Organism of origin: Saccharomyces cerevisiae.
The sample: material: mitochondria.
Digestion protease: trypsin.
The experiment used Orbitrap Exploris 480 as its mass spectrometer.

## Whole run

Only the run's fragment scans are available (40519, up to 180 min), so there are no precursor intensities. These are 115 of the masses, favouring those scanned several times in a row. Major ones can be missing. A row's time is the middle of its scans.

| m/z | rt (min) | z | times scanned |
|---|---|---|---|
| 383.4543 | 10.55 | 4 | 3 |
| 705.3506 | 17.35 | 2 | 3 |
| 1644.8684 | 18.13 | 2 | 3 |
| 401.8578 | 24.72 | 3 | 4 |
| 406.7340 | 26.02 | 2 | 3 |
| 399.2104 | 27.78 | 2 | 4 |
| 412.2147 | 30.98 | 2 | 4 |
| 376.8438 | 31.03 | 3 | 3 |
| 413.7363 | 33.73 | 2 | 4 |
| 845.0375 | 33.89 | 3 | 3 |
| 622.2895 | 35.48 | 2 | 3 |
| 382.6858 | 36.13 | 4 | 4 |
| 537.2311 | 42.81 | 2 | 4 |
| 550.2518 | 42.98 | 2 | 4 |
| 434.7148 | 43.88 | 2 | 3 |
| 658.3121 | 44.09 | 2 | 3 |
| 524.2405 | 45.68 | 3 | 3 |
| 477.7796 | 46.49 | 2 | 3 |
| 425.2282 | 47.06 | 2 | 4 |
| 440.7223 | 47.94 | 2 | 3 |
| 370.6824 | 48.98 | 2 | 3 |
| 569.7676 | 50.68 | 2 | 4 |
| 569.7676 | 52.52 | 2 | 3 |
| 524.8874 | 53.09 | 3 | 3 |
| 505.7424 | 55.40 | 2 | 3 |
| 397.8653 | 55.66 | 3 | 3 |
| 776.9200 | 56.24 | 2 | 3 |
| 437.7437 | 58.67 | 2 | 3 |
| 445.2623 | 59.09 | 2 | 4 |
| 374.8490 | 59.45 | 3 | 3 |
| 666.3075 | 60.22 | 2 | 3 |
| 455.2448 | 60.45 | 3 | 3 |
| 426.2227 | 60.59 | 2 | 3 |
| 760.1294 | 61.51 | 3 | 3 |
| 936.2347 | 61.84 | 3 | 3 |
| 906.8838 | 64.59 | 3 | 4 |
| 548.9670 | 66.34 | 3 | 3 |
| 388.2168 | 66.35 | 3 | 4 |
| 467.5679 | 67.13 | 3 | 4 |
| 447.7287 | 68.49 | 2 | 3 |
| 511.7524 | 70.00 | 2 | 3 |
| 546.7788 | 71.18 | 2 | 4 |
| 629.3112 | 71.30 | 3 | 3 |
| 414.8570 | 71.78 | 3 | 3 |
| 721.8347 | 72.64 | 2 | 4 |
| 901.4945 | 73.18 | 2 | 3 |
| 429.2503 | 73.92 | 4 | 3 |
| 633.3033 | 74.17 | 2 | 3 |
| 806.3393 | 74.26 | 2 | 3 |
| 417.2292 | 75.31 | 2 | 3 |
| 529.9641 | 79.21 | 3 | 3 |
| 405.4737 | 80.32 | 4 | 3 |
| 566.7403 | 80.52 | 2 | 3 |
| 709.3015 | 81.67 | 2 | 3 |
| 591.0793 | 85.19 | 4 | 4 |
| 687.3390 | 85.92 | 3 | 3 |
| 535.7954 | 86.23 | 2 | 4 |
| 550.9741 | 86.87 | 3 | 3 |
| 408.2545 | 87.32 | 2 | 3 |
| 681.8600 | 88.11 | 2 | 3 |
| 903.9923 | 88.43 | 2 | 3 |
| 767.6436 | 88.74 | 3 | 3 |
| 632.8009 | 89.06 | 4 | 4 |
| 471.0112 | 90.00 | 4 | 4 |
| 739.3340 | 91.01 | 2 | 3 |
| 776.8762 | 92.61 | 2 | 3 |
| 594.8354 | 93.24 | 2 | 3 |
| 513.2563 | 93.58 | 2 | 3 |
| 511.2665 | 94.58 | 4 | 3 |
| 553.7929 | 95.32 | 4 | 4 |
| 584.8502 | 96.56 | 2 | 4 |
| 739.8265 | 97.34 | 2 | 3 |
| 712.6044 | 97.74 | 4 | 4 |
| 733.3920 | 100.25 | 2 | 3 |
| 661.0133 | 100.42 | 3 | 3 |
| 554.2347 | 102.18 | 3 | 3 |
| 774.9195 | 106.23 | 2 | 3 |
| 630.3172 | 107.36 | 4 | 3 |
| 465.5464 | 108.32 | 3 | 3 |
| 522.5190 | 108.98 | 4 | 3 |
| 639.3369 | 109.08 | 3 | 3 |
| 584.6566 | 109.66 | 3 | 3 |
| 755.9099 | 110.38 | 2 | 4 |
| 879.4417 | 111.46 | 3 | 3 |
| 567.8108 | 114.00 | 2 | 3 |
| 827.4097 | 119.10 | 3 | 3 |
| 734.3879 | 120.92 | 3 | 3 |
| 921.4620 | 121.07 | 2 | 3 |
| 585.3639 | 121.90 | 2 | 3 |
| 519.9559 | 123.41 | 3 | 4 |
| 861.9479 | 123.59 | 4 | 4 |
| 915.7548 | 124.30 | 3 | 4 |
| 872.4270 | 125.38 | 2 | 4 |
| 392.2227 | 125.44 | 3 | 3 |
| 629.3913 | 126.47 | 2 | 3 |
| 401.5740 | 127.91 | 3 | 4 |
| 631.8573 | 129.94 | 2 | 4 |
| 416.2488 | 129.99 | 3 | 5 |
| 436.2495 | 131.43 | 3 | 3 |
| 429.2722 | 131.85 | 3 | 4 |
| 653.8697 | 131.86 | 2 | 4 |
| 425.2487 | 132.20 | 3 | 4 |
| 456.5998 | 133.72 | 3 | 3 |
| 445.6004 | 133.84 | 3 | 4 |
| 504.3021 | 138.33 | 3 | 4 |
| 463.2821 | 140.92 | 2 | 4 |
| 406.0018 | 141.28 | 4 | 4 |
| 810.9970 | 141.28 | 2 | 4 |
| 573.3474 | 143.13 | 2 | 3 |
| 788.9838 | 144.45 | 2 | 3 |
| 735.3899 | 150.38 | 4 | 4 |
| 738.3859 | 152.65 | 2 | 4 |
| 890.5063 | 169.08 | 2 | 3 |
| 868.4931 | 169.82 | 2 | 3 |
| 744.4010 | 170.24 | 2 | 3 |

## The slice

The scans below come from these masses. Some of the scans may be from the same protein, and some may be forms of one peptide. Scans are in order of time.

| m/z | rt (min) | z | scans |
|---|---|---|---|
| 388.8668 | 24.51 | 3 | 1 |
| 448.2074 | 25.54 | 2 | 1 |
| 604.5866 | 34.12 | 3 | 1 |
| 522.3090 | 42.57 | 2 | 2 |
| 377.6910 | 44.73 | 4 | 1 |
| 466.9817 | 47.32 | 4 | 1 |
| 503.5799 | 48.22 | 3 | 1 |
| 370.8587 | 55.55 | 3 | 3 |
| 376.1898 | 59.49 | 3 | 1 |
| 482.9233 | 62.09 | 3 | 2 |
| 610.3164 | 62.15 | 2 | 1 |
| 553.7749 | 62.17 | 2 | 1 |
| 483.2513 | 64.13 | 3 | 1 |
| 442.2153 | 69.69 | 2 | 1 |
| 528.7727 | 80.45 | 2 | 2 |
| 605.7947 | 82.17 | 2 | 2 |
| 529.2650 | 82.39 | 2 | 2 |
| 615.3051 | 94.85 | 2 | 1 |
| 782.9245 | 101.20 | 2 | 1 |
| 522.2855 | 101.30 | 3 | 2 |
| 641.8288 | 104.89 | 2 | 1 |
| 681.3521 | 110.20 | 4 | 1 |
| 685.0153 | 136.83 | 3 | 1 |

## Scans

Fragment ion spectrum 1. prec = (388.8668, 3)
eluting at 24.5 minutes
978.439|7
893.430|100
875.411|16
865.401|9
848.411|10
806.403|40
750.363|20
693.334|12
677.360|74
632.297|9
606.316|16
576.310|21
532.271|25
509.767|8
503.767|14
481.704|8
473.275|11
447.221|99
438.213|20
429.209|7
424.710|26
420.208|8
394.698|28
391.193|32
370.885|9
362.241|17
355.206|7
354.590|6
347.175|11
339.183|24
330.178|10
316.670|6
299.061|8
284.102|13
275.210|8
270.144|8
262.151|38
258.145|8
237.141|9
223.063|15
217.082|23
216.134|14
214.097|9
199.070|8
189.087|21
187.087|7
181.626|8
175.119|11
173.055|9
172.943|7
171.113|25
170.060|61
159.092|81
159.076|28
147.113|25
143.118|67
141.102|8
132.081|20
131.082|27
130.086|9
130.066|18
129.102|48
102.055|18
Rank 1: TGLSETK[+57.0215]ESR
Confidence: fair
Runners-up: none in contention
Source protein: Mitochondrial escape protein 2 (YME2, P32843), if the peptide is right
Matched peaks: immonium E at 102.055, a2 at 131.082, internal GL-CO at 143.118, b2 at 159.076, internal GL at 171.113, y1 at 175.119, internal SE-CO at 189.087, internal SE-H2O at 199.070, internal SE at 217.082, internal GLS at 258.145, y2 at 262.151, y5-H2O^2 at 330.178, y5^2 at 339.183, y3 at 391.193, y6-H2O^2 at 394.698, y7-H2O^2 at 438.213, y7^2 at 447.221, y8^2 at 503.767, y9^2 at 532.271, y4 at 576.310, y5 at 677.360, y6 at 806.403, y7-H2O at 875.411, y7 at 893.430

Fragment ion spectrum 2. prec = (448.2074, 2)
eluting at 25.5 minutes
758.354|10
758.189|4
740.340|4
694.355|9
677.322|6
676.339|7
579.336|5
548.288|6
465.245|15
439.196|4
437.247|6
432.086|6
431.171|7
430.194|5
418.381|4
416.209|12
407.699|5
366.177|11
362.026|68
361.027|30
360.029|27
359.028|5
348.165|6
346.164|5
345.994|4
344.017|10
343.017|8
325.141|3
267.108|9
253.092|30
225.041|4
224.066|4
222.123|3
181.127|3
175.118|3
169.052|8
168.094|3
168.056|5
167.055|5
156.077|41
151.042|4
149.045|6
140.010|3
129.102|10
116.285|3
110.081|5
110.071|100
Rank 1: HDLVM[+15.9949]QH
Confidence: firm
Runners-up: none in contention
Source protein: Mitochondrial escape protein 2 (YME2, P32843)
Matched peaks: immonium H at 110.071, y1 at 156.077, b2 at 253.092, y2-NH3 at 267.108, b3-H2O at 348.165, b3 at 366.177, prec-CH4SO^2 at 416.209, y3 at 431.171, a4 at 437.247, b4 at 465.245, b6-CH4SO at 676.339, y6-CH4SO at 694.355, b6 at 740.340, y6 at 758.354

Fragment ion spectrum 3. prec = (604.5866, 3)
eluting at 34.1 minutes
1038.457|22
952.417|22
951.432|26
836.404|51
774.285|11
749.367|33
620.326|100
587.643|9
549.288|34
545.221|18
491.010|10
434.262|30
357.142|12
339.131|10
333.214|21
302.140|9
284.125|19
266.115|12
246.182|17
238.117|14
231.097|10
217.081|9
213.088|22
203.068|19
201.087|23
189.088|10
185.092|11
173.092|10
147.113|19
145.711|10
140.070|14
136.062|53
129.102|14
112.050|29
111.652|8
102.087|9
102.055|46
Rank 1: ETAENNDSDSEADTSVK
Confidence: firm
Runners-up: none in contention
Source protein: Mitochondrial escape protein 2 (YME2, P32843)
Matched peaks: a1 at 102.055, y1-H2O at 129.102, y1 at 147.113, internal TA at 173.092, internal TS at 189.088, internal AE at 201.087, internal DS at 203.068, b2-H2O at 213.088, internal SE at 217.081, b2 at 231.097, y2 at 246.182, b3-H2O at 284.125, b3 at 302.140, y3 at 333.214, y4 at 434.262, b5 at 545.221, y5 at 549.288, y6 at 620.326, y7 at 749.367, b7 at 774.285, y8 at 836.404, y9 at 951.432, y10 at 1038.457

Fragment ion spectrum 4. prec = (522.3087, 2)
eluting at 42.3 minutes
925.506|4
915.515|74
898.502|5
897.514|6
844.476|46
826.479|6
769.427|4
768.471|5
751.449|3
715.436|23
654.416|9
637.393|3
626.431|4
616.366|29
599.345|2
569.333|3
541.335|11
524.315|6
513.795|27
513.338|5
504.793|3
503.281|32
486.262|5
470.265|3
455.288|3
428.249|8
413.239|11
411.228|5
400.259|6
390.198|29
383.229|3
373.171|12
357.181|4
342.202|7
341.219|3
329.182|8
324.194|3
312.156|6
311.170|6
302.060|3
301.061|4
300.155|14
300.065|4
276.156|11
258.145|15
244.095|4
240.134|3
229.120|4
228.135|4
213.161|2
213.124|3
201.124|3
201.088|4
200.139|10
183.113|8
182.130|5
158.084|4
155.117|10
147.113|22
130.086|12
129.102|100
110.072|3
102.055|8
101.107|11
Rank 1: KAEVILNEK
Confidence: firm
Runners-up: none in contention
Source protein: Mitochondrial escape protein 2 (YME2, P32843)
Matched peaks: a1 at 101.107, immonium E at 102.055, y1-H2O at 129.102, y1-NH3 at 130.086, y1 at 147.113, b2-H2O at 182.130, b2-NH3 at 183.113, b2 at 200.139, internal AE at 201.088, internal EV-CO at 201.124, internal VI at 213.161, internal LN at 228.135, internal EV at 229.120, internal NE at 244.095, y2-H2O at 258.145, y2 at 276.156, internal AEV at 300.155, b3-H2O at 311.170, b3-NH3 at 312.156, internal EVI-H2O at 324.194, b3 at 329.182, internal ILN at 341.219, internal EVI at 342.202, y3-NH3 at 373.171, y3 at 390.198, b4-NH3 at 411.228, internal AEVI at 413.239, b4 at 428.249, internal EVIL at 455.288, y4 at 503.281, a5 at 513.338, prec-NH3^2 at 513.795, b5 at 541.335, y5-NH3 at 599.345, y5 at 616.366, b6-NH3 at 637.393, b6 at 654.416, y6 at 715.436, y7 at 844.476, y8 at 915.515

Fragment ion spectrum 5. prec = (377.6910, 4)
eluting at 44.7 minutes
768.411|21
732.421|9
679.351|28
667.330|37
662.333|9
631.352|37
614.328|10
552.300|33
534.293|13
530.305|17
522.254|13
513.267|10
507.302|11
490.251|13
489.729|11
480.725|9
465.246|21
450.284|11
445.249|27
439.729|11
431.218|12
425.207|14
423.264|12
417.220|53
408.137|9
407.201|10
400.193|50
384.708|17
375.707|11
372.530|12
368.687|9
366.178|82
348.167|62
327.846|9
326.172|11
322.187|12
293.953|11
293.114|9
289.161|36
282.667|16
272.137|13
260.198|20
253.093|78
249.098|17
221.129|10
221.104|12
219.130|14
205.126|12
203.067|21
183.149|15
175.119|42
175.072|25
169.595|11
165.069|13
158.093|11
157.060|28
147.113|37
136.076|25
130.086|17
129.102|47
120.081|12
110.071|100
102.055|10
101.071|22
Against scan 2, the neutral mass is about 612.33 Da heavier. The peaks in common include scan 2's b2, b3 and b4. Shifted by that mass: scan 2's y1 to 768.411 (y6 here).
Rank 1: HDLVM[+15.9949]QHTLQNR
Confidence: firm
Runners-up: none in contention
Source protein: Mitochondrial escape protein 2 (YME2, P32843)
Matched peaks: immonium Q at 101.071, immonium H at 110.071, y1-NH3 at 158.093, y1 at 175.119, b2 at 253.093, y2-NH3 at 272.137, y2 at 289.161, b3-H2O at 348.167, b3 at 366.178, y6-H2O^2 at 375.707, y6^2 at 384.708, y3-NH3 at 400.193, b10^3 at 407.201, y3 at 417.220, y7-H2O^2 at 439.729, b4 at 465.246, b8-H2O^2 at 480.725, b8^2 at 489.729, y8^2 at 522.254, y4 at 530.305, y5-NH3 at 614.328, y5 at 631.352, y6 at 768.411

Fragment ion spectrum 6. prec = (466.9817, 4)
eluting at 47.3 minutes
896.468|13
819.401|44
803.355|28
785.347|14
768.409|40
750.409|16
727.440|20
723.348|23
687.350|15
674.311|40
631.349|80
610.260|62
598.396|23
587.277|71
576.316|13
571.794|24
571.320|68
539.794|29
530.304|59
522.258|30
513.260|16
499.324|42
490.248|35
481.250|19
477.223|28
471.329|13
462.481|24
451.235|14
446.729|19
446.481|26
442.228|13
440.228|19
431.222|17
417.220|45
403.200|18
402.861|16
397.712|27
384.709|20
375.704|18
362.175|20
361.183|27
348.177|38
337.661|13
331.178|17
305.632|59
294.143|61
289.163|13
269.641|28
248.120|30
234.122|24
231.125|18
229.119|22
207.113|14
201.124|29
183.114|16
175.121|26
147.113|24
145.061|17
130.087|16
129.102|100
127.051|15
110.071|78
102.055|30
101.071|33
Rank 1: [+27.9949]-GSGKHDLVM[+15.9949]QHTLQNR
Confidence: tentative
Runners-up: GSGK[+27.9949]HDLVM[+15.9949]QHTLQNR [speculative]
Positional isomers that this scan does not fully resolve.
Source protein: Mitochondrial escape protein 2 (YME2, P32843), if the peptide is right
Matched peaks (first sequence): immonium Q at 101.071, immonium H at 110.071, a2 at 145.061, y1 at 175.121, internal DL-CO at 201.124, internal DL at 229.119, b5^2 at 248.120, y2 at 289.163, b6^2 at 305.632, b7^2 at 362.175, y6-H2O^2 at 375.704, y6^2 at 384.709, b8-NH3^2 at 403.200, y3 at 417.220, y7-NH3^2 at 440.228, prec-H2O^4 at 462.481, b5-H2O at 477.223, y8-H2O^2 at 513.260, y8^2 at 522.258, y4 at 530.304, y9-CH4SO^2 at 539.794, y9^2 at 571.794, b6 at 610.260, y5 at 631.349, b7 at 723.348, y6-H2O at 750.409, y6 at 768.409, y7 at 896.468

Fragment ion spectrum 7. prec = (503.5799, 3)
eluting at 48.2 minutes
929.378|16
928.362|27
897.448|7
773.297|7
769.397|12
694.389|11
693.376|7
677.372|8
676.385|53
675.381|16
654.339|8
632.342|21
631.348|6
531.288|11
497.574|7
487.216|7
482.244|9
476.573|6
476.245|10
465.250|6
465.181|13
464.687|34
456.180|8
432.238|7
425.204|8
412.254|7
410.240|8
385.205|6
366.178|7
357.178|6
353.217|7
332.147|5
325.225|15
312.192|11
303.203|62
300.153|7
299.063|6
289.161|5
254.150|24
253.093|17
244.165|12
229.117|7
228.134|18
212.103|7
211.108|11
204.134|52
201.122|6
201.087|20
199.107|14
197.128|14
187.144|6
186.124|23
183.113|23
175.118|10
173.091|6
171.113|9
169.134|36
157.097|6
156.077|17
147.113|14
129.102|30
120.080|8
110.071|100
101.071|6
Against scan 5, the neutral mass is about 0.98 Da heavier. Recurring here: that scan's b2, b3, b4, y1 and y2. Shifted by that mass, divided by the ion's charge: that scan's y4 to 531.288, y5 to 632.342, y6 to 769.397, y6^2 to 385.205.
Rank 1: HDLVM[+15.9949]QHTLQ[+0.9840]NR
Confidence: good
Runners-up: HDLVM[+15.9949]QHTLQN[+0.9840]R [speculative]
Positional isomers that this scan does not fully resolve.
Source protein: Mitochondrial escape protein 2 (YME2, P32843)
Matched peaks (first sequence): immonium Q at 101.071, immonium H at 110.071, y1 at 175.118, b2 at 253.093, y2 at 289.161, internal LQ[+0.9840]N at 357.178, b3 at 366.178, y6^2 at 385.205, b4 at 465.250, prec-H2O^3 at 497.574, y4 at 531.288, y5 at 632.342, y6 at 769.397, y7 at 897.448

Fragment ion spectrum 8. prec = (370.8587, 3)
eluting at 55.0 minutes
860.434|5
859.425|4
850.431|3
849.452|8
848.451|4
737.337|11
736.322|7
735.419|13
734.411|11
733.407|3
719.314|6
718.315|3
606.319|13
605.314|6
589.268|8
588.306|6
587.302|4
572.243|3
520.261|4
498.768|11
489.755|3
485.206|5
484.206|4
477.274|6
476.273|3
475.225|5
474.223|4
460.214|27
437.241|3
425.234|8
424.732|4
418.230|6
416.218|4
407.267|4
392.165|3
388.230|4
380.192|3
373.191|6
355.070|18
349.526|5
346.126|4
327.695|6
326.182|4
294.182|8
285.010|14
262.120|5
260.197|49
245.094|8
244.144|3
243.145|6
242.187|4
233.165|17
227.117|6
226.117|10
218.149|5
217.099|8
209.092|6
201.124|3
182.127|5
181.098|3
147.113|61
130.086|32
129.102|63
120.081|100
Rank 1: SRTDPM[+15.9949]FLK
Confidence: firm
Runners-up: none in contention
Source protein: Mitochondrial escape protein 2 (YME2, P32843)
Matched peaks: immonium F at 120.081, y1-H2O at 129.102, y1-NH3 at 130.086, y1 at 147.113, internal PM[+15.9949]-CO at 217.099, b2-NH3 at 227.117, y2-H2O at 242.187, b2 at 244.144, internal PM[+15.9949] at 245.094, y2 at 260.197, y5-CH4SO^2 at 294.182, y5^2 at 326.182, prec-CH4SO^3 at 349.526, internal PM[+15.9949]F at 392.165, y3 at 407.267, b4 at 460.214, b8-NH3^2 at 474.223

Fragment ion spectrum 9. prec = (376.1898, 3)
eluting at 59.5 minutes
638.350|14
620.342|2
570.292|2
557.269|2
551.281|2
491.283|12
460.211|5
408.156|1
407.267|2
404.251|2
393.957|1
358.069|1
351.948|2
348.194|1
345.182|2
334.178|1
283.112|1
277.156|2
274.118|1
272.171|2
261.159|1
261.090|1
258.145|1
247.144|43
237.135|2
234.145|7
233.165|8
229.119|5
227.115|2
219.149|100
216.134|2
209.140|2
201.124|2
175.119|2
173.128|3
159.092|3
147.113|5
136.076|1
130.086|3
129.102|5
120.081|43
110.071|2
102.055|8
Relative to scan 8, the neutral mass is about 15.99 Da heavier. The peaks in common include that scan's b4, y1 and y3. Shifted by that mass, divided by the ion's charge: that scan's y5^2 to 334.178.
Rank 1: SRTDPM[+31.9898]FLK
Confidence: fair
Runners-up: none in contention
Source protein: Mitochondrial escape protein 2 (YME2, P32843), if the peptide is right
Matched peaks: immonium F at 120.081, y1-H2O at 129.102, y1-NH3 at 130.086, y1 at 147.113, b2-NH3 at 227.115, y5^2 at 334.178, b3 at 345.182, y3 at 407.267, internal PM[+31.9898]F at 408.156, b4 at 460.211, b5 at 557.269, y4 at 570.292

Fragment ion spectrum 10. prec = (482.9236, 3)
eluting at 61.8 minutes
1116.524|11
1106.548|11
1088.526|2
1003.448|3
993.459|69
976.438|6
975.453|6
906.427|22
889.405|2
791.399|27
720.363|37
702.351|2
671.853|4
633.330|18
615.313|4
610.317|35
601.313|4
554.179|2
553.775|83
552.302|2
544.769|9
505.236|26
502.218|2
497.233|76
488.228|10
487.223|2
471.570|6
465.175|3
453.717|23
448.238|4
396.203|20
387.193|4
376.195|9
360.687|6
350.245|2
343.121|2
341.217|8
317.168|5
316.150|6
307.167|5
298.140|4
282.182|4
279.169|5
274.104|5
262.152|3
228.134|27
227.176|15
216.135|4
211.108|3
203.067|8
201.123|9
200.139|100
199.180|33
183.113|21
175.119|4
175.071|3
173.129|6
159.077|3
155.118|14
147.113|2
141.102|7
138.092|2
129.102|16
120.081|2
Rank 1: NLILSDASKENSR
Confidence: firm
Runners-up: none in contention
Source protein: Mitochondrial escape protein 2 (YME2, P32843)
Matched peaks: internal AS at 159.077, internal LS-CO at 173.129, internal SD-CO at 175.071, y1 at 175.119, internal LS-H2O at 183.113, internal LI-CO at 199.180, a2 at 200.139, internal LS at 201.123, internal SD at 203.067, b2-NH3 at 211.108, internal SK at 216.135, internal LI at 227.176, b2 at 228.134, y2 at 262.152, internal SDA at 274.104, internal LSD-H2O at 298.140, internal LSD at 316.150, y5^2 at 317.168, b3 at 341.217, y6^2 at 360.687, y3 at 376.195, y7^2 at 396.203, y8^2 at 453.717, y4-H2O at 487.223, y9-H2O^2 at 488.228, y9^2 at 497.233, y4 at 505.236, y10-H2O^2 at 544.769, y10^2 at 553.775, y11-H2O^2 at 601.313, y11^2 at 610.317, y5 at 633.330, y6-H2O at 702.351, y6 at 720.363, y7 at 791.399, y8-NH3 at 889.405, y8 at 906.427, y9-H2O at 975.453, y9-NH3 at 976.438, y9 at 993.459, y10-H2O at 1088.526, y10 at 1106.548

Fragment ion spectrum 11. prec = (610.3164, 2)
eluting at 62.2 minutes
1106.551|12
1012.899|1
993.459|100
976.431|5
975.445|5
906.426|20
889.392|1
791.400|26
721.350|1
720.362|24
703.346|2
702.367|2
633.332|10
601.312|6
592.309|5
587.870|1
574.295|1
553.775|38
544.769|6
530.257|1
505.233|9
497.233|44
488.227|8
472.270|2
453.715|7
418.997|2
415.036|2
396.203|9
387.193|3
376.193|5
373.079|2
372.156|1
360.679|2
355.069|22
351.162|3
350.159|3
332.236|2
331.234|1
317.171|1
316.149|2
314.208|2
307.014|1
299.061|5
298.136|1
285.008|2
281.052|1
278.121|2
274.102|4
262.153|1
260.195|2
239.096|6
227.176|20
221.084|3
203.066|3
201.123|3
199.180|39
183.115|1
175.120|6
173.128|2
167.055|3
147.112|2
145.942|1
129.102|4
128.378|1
Relative to scan 10, the neutral mass is about 227.13 Da lighter. The peaks in common include scan 10's y7, y7^2, y8, y8^2, y9, y9^2, y10 and y10^2.
Rank 1: ILSDASKENSR
Confidence: firm
Runners-up: none in contention
Source protein: Mitochondrial escape protein 2 (YME2, P32843)
Matched peaks: internal LS-CO at 173.128, y1 at 175.120, a2 at 199.180, internal LS at 201.123, internal SD at 203.066, b2 at 227.176, y2 at 262.153, internal SDA at 274.102, b3 at 314.208, internal LSD at 316.149, y5^2 at 317.171, y3 at 376.193, y7^2 at 396.203, y8^2 at 453.715, y9-H2O^2 at 488.227, y9^2 at 497.233, y4 at 505.233, y10-H2O^2 at 544.769, y10^2 at 553.775, prec-H2O^2 at 601.312, y5 at 633.332, y6 at 720.362, y7 at 791.400, y8-NH3 at 889.392, y8 at 906.426, y9-H2O at 975.445, y9-NH3 at 976.431, y9 at 993.459, y10 at 1106.551

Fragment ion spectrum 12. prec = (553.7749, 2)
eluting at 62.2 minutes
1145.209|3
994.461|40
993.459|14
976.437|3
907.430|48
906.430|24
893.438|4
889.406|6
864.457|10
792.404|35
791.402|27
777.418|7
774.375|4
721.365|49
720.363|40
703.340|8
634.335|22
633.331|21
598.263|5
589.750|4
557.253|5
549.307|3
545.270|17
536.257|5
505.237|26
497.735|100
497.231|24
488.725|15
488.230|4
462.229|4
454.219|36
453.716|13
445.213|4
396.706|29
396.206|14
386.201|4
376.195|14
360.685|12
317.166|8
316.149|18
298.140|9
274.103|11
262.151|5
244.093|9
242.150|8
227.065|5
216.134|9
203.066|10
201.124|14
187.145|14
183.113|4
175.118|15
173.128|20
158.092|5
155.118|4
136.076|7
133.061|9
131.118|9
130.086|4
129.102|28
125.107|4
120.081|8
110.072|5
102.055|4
Against scan 11, this peptide measures about 113.08 Da lighter. Recurring here: that scan's y5^2, y6, y7, y7^2, y8, y8^2, y9 and y9^2. Shifted by that mass: scan 11's b3 to 201.124 (b2 here).
Rank 1: LSDASKENSR
Confidence: firm
Runners-up: none in contention
Source protein: Mitochondrial escape protein 2 (YME2, P32843)
Matched peaks: immonium E at 102.055, y1-NH3 at 158.092, a2 at 173.128, y1 at 175.118, b2-H2O at 183.113, b2 at 201.124, internal SD at 203.066, internal SK at 216.134, internal EN at 244.093, y2 at 262.151, internal SDA at 274.103, b3-H2O at 298.140, b3 at 316.149, y5^2 at 317.166, y6^2 at 360.685, y3 at 376.195, y7^2 at 396.206, y8^2 at 453.716, y9-H2O^2 at 488.230, y9-NH3^2 at 488.725, y9^2 at 497.231, y4 at 505.237, y5 at 633.331, y6-NH3 at 703.340, y6 at 720.363, y7-NH3 at 774.375, y7 at 791.402, y8-NH3 at 889.406, y8 at 906.430, y9-NH3 at 976.437, y9 at 993.459

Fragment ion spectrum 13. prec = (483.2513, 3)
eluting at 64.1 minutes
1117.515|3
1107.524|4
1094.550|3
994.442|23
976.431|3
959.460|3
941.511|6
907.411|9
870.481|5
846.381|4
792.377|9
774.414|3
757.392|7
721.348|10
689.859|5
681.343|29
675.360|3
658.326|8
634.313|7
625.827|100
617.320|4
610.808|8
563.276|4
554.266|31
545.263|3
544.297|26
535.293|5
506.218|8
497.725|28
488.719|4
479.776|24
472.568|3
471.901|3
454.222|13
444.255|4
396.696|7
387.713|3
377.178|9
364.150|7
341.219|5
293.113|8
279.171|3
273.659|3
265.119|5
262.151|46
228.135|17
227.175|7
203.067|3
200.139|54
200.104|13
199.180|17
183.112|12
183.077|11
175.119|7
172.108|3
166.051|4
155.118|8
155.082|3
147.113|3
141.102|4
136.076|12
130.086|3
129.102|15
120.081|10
Relative to scan 10, the neutral mass is about 0.98 Da heavier. Shared peaks include scan 10's b2, b3, y1 and y2. Shifted by that mass: scan 10's y3 to 377.178, y4 to 506.218, y5 to 634.313, y6 to 721.348, y7 to 792.377.
Rank 1: NLILSDASKEN[+0.9840]SR
Confidence: firm
Runners-up: none in contention
Source protein: Mitochondrial escape protein 2 (YME2, P32843)
Matched peaks: y1 at 175.119, internal LI-CO at 199.180, a2 at 200.139, internal SD at 203.067, internal LI at 227.175, b2 at 228.135, y2 at 262.151, b3 at 341.219, y3 at 377.178, y7^2 at 396.696, y9-H2O^2 at 488.719, y9^2 at 497.725, y4 at 506.218, y10-H2O^2 at 545.263, y10^2 at 554.266, y11^2 at 610.808, y5 at 634.313, y6 at 721.348, y7 at 792.377, y8 at 907.411, y9-H2O at 976.431, y9 at 994.442, y10 at 1107.524

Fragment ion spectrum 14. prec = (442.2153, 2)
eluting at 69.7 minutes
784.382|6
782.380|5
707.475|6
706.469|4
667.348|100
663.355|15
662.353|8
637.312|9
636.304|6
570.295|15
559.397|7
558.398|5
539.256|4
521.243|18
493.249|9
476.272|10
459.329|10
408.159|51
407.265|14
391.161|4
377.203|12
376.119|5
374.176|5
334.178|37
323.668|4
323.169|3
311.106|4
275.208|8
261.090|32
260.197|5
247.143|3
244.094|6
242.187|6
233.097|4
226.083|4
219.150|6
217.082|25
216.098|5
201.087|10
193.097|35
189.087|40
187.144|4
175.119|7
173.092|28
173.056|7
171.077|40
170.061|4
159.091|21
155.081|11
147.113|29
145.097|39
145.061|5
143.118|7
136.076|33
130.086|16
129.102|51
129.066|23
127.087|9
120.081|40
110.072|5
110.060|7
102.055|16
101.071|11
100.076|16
Relative to scan 8, the neutral mass is about 227.14 Da lighter. The peaks in common include scan 8's y1, y2 and y3.
Rank 1: TDPM[+31.9898]FLK
Confidence: good
Runners-up: none in contention
Source protein: Mitochondrial escape protein 2 (YME2, P32843)
Matched peaks: immonium F at 120.081, y1-H2O at 129.102, y1-NH3 at 130.086, y1 at 147.113, a2 at 189.087, b2 at 217.082, y2-H2O at 242.187, y2 at 260.197, y5^2 at 334.178, internal DPM[+31.9898] at 376.119, y3 at 407.265, internal PM[+31.9898]F at 408.159, internal PM[+31.9898]FL at 521.243, y4 at 570.295, y5 at 667.348, y6 at 782.380

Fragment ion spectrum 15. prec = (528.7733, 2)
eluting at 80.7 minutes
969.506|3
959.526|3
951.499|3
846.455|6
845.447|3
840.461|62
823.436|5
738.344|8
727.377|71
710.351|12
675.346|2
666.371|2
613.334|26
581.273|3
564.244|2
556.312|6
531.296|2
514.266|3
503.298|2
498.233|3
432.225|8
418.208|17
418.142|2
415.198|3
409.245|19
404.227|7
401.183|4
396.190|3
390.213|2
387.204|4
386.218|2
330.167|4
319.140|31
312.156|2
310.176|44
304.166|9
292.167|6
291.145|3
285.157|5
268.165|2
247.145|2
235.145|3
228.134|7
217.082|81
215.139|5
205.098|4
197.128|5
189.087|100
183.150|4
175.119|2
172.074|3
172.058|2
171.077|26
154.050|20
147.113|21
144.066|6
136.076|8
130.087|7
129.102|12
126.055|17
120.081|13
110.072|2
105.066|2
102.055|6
Rank 1: SEINGFVYK
Confidence: firm
Runners-up: none in contention
Source protein: Mitochondrial escape protein 2 (YME2, P32843)
Matched peaks: immonium E at 102.055, immonium F at 120.081, y1-H2O at 129.102, y1-NH3 at 130.087, immonium Y at 136.076, y1 at 147.113, a2 at 189.087, internal GF at 205.098, b2 at 217.082, internal IN at 228.134, internal FV at 247.145, internal ING at 285.157, y2-H2O at 292.167, internal GFV at 304.166, y2 at 310.176, b3-H2O at 312.156, internal NGF at 319.140, b3 at 330.167, y3 at 409.245, internal NGFV at 418.208, internal INGF at 432.225, y4 at 556.312, y5 at 613.334, y6-NH3 at 710.351, y6 at 727.377, y7-NH3 at 823.436, y7 at 840.461, y8-H2O at 951.499, y8 at 969.506

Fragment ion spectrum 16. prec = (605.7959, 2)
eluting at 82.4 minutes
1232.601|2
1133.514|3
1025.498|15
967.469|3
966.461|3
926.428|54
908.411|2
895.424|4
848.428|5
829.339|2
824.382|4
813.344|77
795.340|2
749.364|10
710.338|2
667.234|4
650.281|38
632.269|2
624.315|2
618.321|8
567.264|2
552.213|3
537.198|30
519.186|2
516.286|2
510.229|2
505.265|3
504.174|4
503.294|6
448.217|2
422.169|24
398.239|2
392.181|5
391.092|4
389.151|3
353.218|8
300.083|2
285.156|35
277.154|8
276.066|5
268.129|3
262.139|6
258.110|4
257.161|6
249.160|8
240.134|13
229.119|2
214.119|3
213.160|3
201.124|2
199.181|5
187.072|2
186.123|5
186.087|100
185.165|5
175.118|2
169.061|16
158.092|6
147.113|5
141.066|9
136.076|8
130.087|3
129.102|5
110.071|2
Rank 1: ANVLYLDC[+57.0215]DK
Confidence: good
Runners-up: none in contention
Source protein: Mitochondrial escape protein 2 (YME2, P32843)
Matched peaks: y1-H2O at 129.102, y1-NH3 at 130.087, immonium Y at 136.076, y1 at 147.113, a2 at 158.092, b2-NH3 at 169.061, internal VL-CO at 185.165, b2 at 186.087, internal NV-CO at 186.123, internal LD-CO at 201.124, internal VL at 213.160, internal NV at 214.119, internal LD at 229.119, internal LY-CO at 249.160, a3 at 257.161, y2 at 262.139, b3-NH3 at 268.129, internal DC[+57.0215] at 276.066, internal LY at 277.154, b3 at 285.156, internal LDC[+57.0215] at 389.151, internal DC[+57.0215]D at 391.092, internal YLD at 392.181, b4 at 398.239, y3 at 422.169, internal LDC[+57.0215]D at 504.174, internal LYLD at 505.265, y4-H2O at 519.186, y4 at 537.198, internal YLDC[+57.0215] at 552.213, y5-H2O at 632.269, y5 at 650.281, y6-H2O at 795.340, y6 at 813.344, y7-H2O at 908.411, y7 at 926.428, y8 at 1025.498

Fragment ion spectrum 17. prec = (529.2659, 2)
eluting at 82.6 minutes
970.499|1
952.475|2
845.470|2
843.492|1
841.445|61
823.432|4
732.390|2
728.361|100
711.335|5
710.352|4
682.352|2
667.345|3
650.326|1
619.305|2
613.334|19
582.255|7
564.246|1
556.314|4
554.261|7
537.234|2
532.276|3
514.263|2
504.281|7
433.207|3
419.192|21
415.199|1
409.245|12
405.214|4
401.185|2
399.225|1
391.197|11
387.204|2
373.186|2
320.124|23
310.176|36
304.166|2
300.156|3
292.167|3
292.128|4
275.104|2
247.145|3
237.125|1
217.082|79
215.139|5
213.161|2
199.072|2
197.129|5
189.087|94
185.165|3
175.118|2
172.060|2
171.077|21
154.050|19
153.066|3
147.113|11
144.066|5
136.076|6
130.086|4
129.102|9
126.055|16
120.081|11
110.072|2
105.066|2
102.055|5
Relative to scan 15, this peptide measures about 0.99 Da heavier. Shared peaks include that scan's b2, y1, y2, y3, y4 and y5. Shifted by that mass: scan 15's y6 to 728.361, y7 to 841.445.
Rank 1: SEIN[+0.9840]GFVYK
Confidence: firm
Runners-up: none in contention
Source protein: Mitochondrial escape protein 2 (YME2, P32843)
Matched peaks: immonium E at 102.055, immonium F at 120.081, y1-H2O at 129.102, y1-NH3 at 130.086, immonium Y at 136.076, y1 at 147.113, a2 at 189.087, b2-H2O at 199.072, b2 at 217.082, internal FV at 247.145, y2-H2O at 292.167, internal GFV at 304.166, y2 at 310.176, internal N[+0.9840]GF at 320.124, y3 at 409.245, internal N[+0.9840]GFV at 419.192, internal IN[+0.9840]GF at 433.207, y4 at 556.314, y5 at 613.334, y6-NH3 at 711.335, y6 at 728.361, y7 at 841.445, y8-H2O at 952.475

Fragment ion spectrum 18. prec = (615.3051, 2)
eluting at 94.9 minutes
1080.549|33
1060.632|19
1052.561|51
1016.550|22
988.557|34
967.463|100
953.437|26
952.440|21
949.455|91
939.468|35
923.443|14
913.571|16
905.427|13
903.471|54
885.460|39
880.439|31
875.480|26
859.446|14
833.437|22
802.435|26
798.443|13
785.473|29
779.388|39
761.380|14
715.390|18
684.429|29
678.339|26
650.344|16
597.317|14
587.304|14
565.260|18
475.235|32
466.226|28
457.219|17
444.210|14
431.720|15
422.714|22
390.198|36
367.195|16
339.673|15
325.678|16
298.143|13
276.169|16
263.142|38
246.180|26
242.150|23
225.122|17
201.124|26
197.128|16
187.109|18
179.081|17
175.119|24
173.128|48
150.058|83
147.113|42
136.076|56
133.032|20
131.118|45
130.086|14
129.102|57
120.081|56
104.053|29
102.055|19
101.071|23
Rank 1: FRNM[+15.9949]LTTSLM
Confidence: firm
Runners-up: none in contention
Source protein: Mitochondrial escape protein 2 (YME2, P32843)
Matched peaks: immonium M at 104.053, immonium F at 120.081, y1 at 150.058, y2 at 263.142, b5^2 at 339.673, b6^2 at 390.198, b7-H2O^2 at 431.720, b8-H2O^2 at 475.235, b4 at 565.260, a5 at 650.344, b5 at 678.339, b6-CH4SO at 715.390, b6-H2O at 761.380, b6 at 779.388, b7 at 880.439, b8-CH4SO at 903.471, a8 at 939.468, b8-H2O at 949.455, b8 at 967.463, b9-CH4SO at 1016.550, a9 at 1052.561, b9 at 1080.549

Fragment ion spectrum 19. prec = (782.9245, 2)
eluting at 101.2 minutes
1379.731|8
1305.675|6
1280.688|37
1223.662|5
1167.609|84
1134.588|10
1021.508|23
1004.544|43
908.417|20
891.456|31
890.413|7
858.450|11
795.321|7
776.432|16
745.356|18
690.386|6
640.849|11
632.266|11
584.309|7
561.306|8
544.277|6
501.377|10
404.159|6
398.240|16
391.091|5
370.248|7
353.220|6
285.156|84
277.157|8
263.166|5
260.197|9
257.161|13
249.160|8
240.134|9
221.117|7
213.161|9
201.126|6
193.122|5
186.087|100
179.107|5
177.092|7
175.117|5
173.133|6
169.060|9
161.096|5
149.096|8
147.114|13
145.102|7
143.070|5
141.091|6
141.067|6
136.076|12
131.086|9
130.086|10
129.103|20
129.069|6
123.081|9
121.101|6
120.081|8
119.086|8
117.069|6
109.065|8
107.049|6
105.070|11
Against scan 16, the neutral mass is about 354.26 Da heavier. Recurring here: scan 16's b2, b3, b4 and y1. Shifted by that mass: that scan's y3 to 776.432 (y6 here), y4 to 891.456 (y7 here), y5 to 1004.544 (y8 here), y6 to 1167.609 (y9 here), y7 to 1280.688 (y10 here).
Rank 1: ANVLYLDC[+57.0215]DKLIK
Confidence: firm
Runners-up: none in contention
Source protein: Mitochondrial escape protein 2 (YME2, P32843)
Matched peaks: y1-H2O at 129.103, y1-NH3 at 130.086, immonium Y at 136.076, y1 at 147.114, b2-NH3 at 169.060, b2 at 186.087, internal VL at 213.161, internal LY-CO at 249.160, a3 at 257.161, y2 at 260.197, internal LY at 277.157, b3 at 285.156, a4 at 370.248, internal DC[+57.0215]D at 391.091, b4 at 398.240, internal C[+57.0215]DK at 404.159, y4 at 501.377, b5-NH3 at 544.277, b5 at 561.306, y9^2 at 584.309, y10^2 at 640.849, y11^2 at 690.386, y6 at 776.432, y7 at 891.456, y8 at 1004.544, y9 at 1167.609, y10 at 1280.688

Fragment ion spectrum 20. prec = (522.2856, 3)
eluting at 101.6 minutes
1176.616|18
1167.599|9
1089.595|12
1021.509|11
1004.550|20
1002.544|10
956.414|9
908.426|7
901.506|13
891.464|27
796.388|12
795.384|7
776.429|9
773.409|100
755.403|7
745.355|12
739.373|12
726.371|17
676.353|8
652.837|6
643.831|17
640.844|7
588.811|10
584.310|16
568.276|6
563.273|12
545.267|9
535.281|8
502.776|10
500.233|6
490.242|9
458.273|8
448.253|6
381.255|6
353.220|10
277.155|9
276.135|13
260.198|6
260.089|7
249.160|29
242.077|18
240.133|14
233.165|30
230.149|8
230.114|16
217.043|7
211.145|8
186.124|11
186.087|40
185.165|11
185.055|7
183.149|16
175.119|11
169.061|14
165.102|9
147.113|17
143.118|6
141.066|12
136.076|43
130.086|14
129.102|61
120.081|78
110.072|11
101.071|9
Same neutral mass as scan 19, at another charge and at about the same time. The peaks in common include scan 19's y1, y2, y6, y7, y8, y9, y9^2 and y10^2.
Rank 1: ANVLYLDC[+57.0215]DKLIK
Confidence: firm
Runners-up: none in contention
Source protein: Mitochondrial escape protein 2 (YME2, P32843)
Matched peaks: y1-H2O at 129.102, y1-NH3 at 130.086, immonium Y at 136.076, y1 at 147.113, b2-NH3 at 169.061, b2 at 186.087, y2 at 260.198, y8^2 at 502.776, y9^2 at 584.310, y10^2 at 640.844, y6 at 776.429, y7 at 891.464, y8 at 1004.550, y9 at 1167.599

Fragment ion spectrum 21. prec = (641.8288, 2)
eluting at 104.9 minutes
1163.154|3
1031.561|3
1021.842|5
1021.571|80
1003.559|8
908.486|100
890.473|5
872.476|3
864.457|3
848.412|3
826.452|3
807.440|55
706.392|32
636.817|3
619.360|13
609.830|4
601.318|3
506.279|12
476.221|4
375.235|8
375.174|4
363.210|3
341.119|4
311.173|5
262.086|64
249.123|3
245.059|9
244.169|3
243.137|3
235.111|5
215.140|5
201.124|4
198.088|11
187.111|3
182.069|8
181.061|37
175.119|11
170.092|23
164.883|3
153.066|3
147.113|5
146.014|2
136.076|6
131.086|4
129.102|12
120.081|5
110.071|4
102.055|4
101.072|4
Rank 1: NM[+15.9949]LTTSLMSIR
Confidence: firm
Runners-up: none in contention
Source protein: Mitochondrial escape protein 2 (YME2, P32843)
Matched peaks: y1 at 175.119, b2-CH4SO at 198.088, internal SL at 201.124, internal LT at 215.140, b2-NH3 at 245.059, b2 at 262.086, b3-CH4SO at 311.173, b3 at 375.174, y3 at 375.235, b4 at 476.221, y4 at 506.279, prec-CH4SO^2 at 609.830, y5 at 619.360, y6 at 706.392, y7 at 807.440, y8-H2O at 890.473, y8 at 908.486, y9-H2O at 1003.559, y9 at 1021.571

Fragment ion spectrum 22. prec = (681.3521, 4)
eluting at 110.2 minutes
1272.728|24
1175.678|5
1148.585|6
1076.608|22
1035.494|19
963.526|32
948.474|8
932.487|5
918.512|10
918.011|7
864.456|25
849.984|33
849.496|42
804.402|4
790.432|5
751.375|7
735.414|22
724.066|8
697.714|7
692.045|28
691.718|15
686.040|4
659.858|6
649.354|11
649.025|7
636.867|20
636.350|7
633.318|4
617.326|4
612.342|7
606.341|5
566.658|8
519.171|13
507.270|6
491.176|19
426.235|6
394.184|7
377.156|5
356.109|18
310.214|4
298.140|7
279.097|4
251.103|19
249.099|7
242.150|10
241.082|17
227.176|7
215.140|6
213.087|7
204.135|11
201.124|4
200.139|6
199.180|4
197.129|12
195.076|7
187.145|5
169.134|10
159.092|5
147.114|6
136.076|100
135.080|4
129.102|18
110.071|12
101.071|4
Rank 1: [-18.0106]-EEDYLQQHPEAKPVIVIDRFEGK
Confidence: fair
Runners-up: none in contention
Source protein: Mitochondrial escape protein 2 (YME2, P32843), if the peptide is right
Matched peaks: immonium Q at 101.071, immonium H at 110.071, y1-H2O at 129.102, immonium Y at 136.076, y1 at 147.114, internal PV-CO at 169.134, internal PV at 197.129, internal AK at 200.139, y2 at 204.135, a2 at 213.087, b2 at 241.082, internal LQ at 242.150, internal DY-CO at 251.103, internal DY at 279.097, internal PEA at 298.140, internal PVI at 310.214, b3 at 356.109, internal QQH at 394.184, internal PEAK at 426.235, a4 at 491.176, internal LQQH at 507.270, b4 at 519.171, y15^3 at 566.658, y16^3 at 612.342, y5 at 636.350, y11^2 at 636.867, y18^3 at 697.714, y19^3 at 735.414, y6 at 751.375, y15^2 at 849.496, y7 at 864.456, y16^2 at 918.011, y16^2 13C at 918.512, y8 at 963.526, y9 at 1076.608, y10 at 1175.678, y11 at 1272.728

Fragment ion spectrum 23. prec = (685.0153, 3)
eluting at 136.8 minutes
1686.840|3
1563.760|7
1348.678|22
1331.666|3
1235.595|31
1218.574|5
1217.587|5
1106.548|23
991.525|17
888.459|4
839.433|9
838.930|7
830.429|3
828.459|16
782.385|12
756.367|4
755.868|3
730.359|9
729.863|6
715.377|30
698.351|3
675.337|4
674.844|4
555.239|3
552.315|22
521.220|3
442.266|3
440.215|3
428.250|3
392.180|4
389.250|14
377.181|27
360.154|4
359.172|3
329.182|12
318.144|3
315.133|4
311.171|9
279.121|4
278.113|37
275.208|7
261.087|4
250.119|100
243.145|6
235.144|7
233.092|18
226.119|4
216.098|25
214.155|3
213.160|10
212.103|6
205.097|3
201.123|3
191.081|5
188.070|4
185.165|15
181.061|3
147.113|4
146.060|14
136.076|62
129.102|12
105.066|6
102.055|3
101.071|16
Rank 1: NYVLSQLEDYLYYNKK
Confidence: firm
Runners-up: none in contention
Source protein: Mitochondrial escape protein 2 (YME2, P32843)
Matched peaks: immonium Q at 101.071, immonium E at 102.055, y1-H2O at 129.102, immonium Y at 136.076, y1 at 147.113, internal VL-CO at 185.165, internal LS at 201.123, internal VL at 213.160, internal SQ at 216.098, internal NK at 243.145, a2 at 250.119, b2-NH3 at 261.087, y2 at 275.208, b2 at 278.113, internal LSQ-H2O at 311.171, internal LSQ at 329.182, b3-H2O at 359.172, b3-NH3 at 360.154, b3 at 377.181, y3 at 389.250, internal DYL at 392.180, internal VLSQ at 428.250, internal YLY at 440.215, internal LSQL at 442.266, internal LEDY at 521.220, y4 at 552.315, y10^2 at 674.844, y5-NH3 at 698.351, y5 at 715.377, y11-H2O^2 at 729.863, y11-NH3^2 at 730.359, y12^2 at 782.385, y6 at 828.459, y13^2 at 838.930, y13^2 13C at 839.433, y14^2 at 888.459, y7 at 991.525, y8 at 1106.548, y9-H2O at 1217.587, y9-NH3 at 1218.574, y9 at 1235.595, y10 at 1348.678, y12 at 1563.760

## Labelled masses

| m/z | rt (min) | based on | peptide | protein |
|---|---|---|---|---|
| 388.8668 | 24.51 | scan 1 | TGLSETK[+57.0215]ESR (uncertain) | YME2, if the peptide is right |
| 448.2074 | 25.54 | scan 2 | HDLVM[+15.9949]QH | YME2 |
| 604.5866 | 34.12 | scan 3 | ETAENNDSDSEADTSVK | YME2 |
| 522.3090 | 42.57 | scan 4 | KAEVILNEK | YME2 |
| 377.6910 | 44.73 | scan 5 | HDLVM[+15.9949]QHTLQNR | YME2 |
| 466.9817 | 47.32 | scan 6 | [+27.9949]-GSGKHDLVM[+15.9949]QHTLQNR (only a guess) | YME2, if the peptide is right |
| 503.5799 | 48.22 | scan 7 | HDLVM[+15.9949]QHTLQ[+0.9840]NR (site uncertain) | YME2 |
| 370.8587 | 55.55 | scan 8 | SRTDPM[+15.9949]FLK | YME2 |
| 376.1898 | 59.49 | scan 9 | SRTDPM[+31.9898]FLK (uncertain) | YME2, if the peptide is right |
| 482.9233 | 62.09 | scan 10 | NLILSDASKENSR | YME2 |
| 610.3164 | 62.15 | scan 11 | ILSDASKENSR | YME2 |
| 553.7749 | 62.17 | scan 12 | LSDASKENSR | YME2 |
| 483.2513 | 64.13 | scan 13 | NLILSDASKEN[+0.9840]SR | YME2 |
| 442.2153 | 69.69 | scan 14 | TDPM[+31.9898]FLK | YME2 |
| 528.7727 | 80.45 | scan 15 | SEINGFVYK | YME2 |
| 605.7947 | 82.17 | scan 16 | ANVLYLDC[+57.0215]DK | YME2 |
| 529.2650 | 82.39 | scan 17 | SEIN[+0.9840]GFVYK | YME2 |
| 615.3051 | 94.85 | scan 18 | FRNM[+15.9949]LTTSLM | YME2 |
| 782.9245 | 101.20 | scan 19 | ANVLYLDC[+57.0215]DKLIK | YME2 |
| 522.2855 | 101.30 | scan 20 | ANVLYLDC[+57.0215]DKLIK | YME2 |
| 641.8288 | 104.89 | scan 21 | NM[+15.9949]LTTSLMSIR | YME2 |
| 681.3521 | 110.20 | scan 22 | [-18.0106]-EEDYLQQHPEAKPVIVIDRFEGK (uncertain) | YME2, if the peptide is right |
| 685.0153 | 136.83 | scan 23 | NYVLSQLEDYLYYNKK | YME2 |

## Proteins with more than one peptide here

- Scans 2, 3, 4, 5, 7, 8, 10, 11, 12, 13, 14, 15, 16, 17, 18, 19, 20, 21 and 23: 15 peptides of Mitochondrial escape protein 2 (YME2, P32843). These scans cover residues 394-427, 471-483, 528-536, 577-605 and 619-644 of its 850 residues. Scans 1, 6, 9 and 22 may belong here too.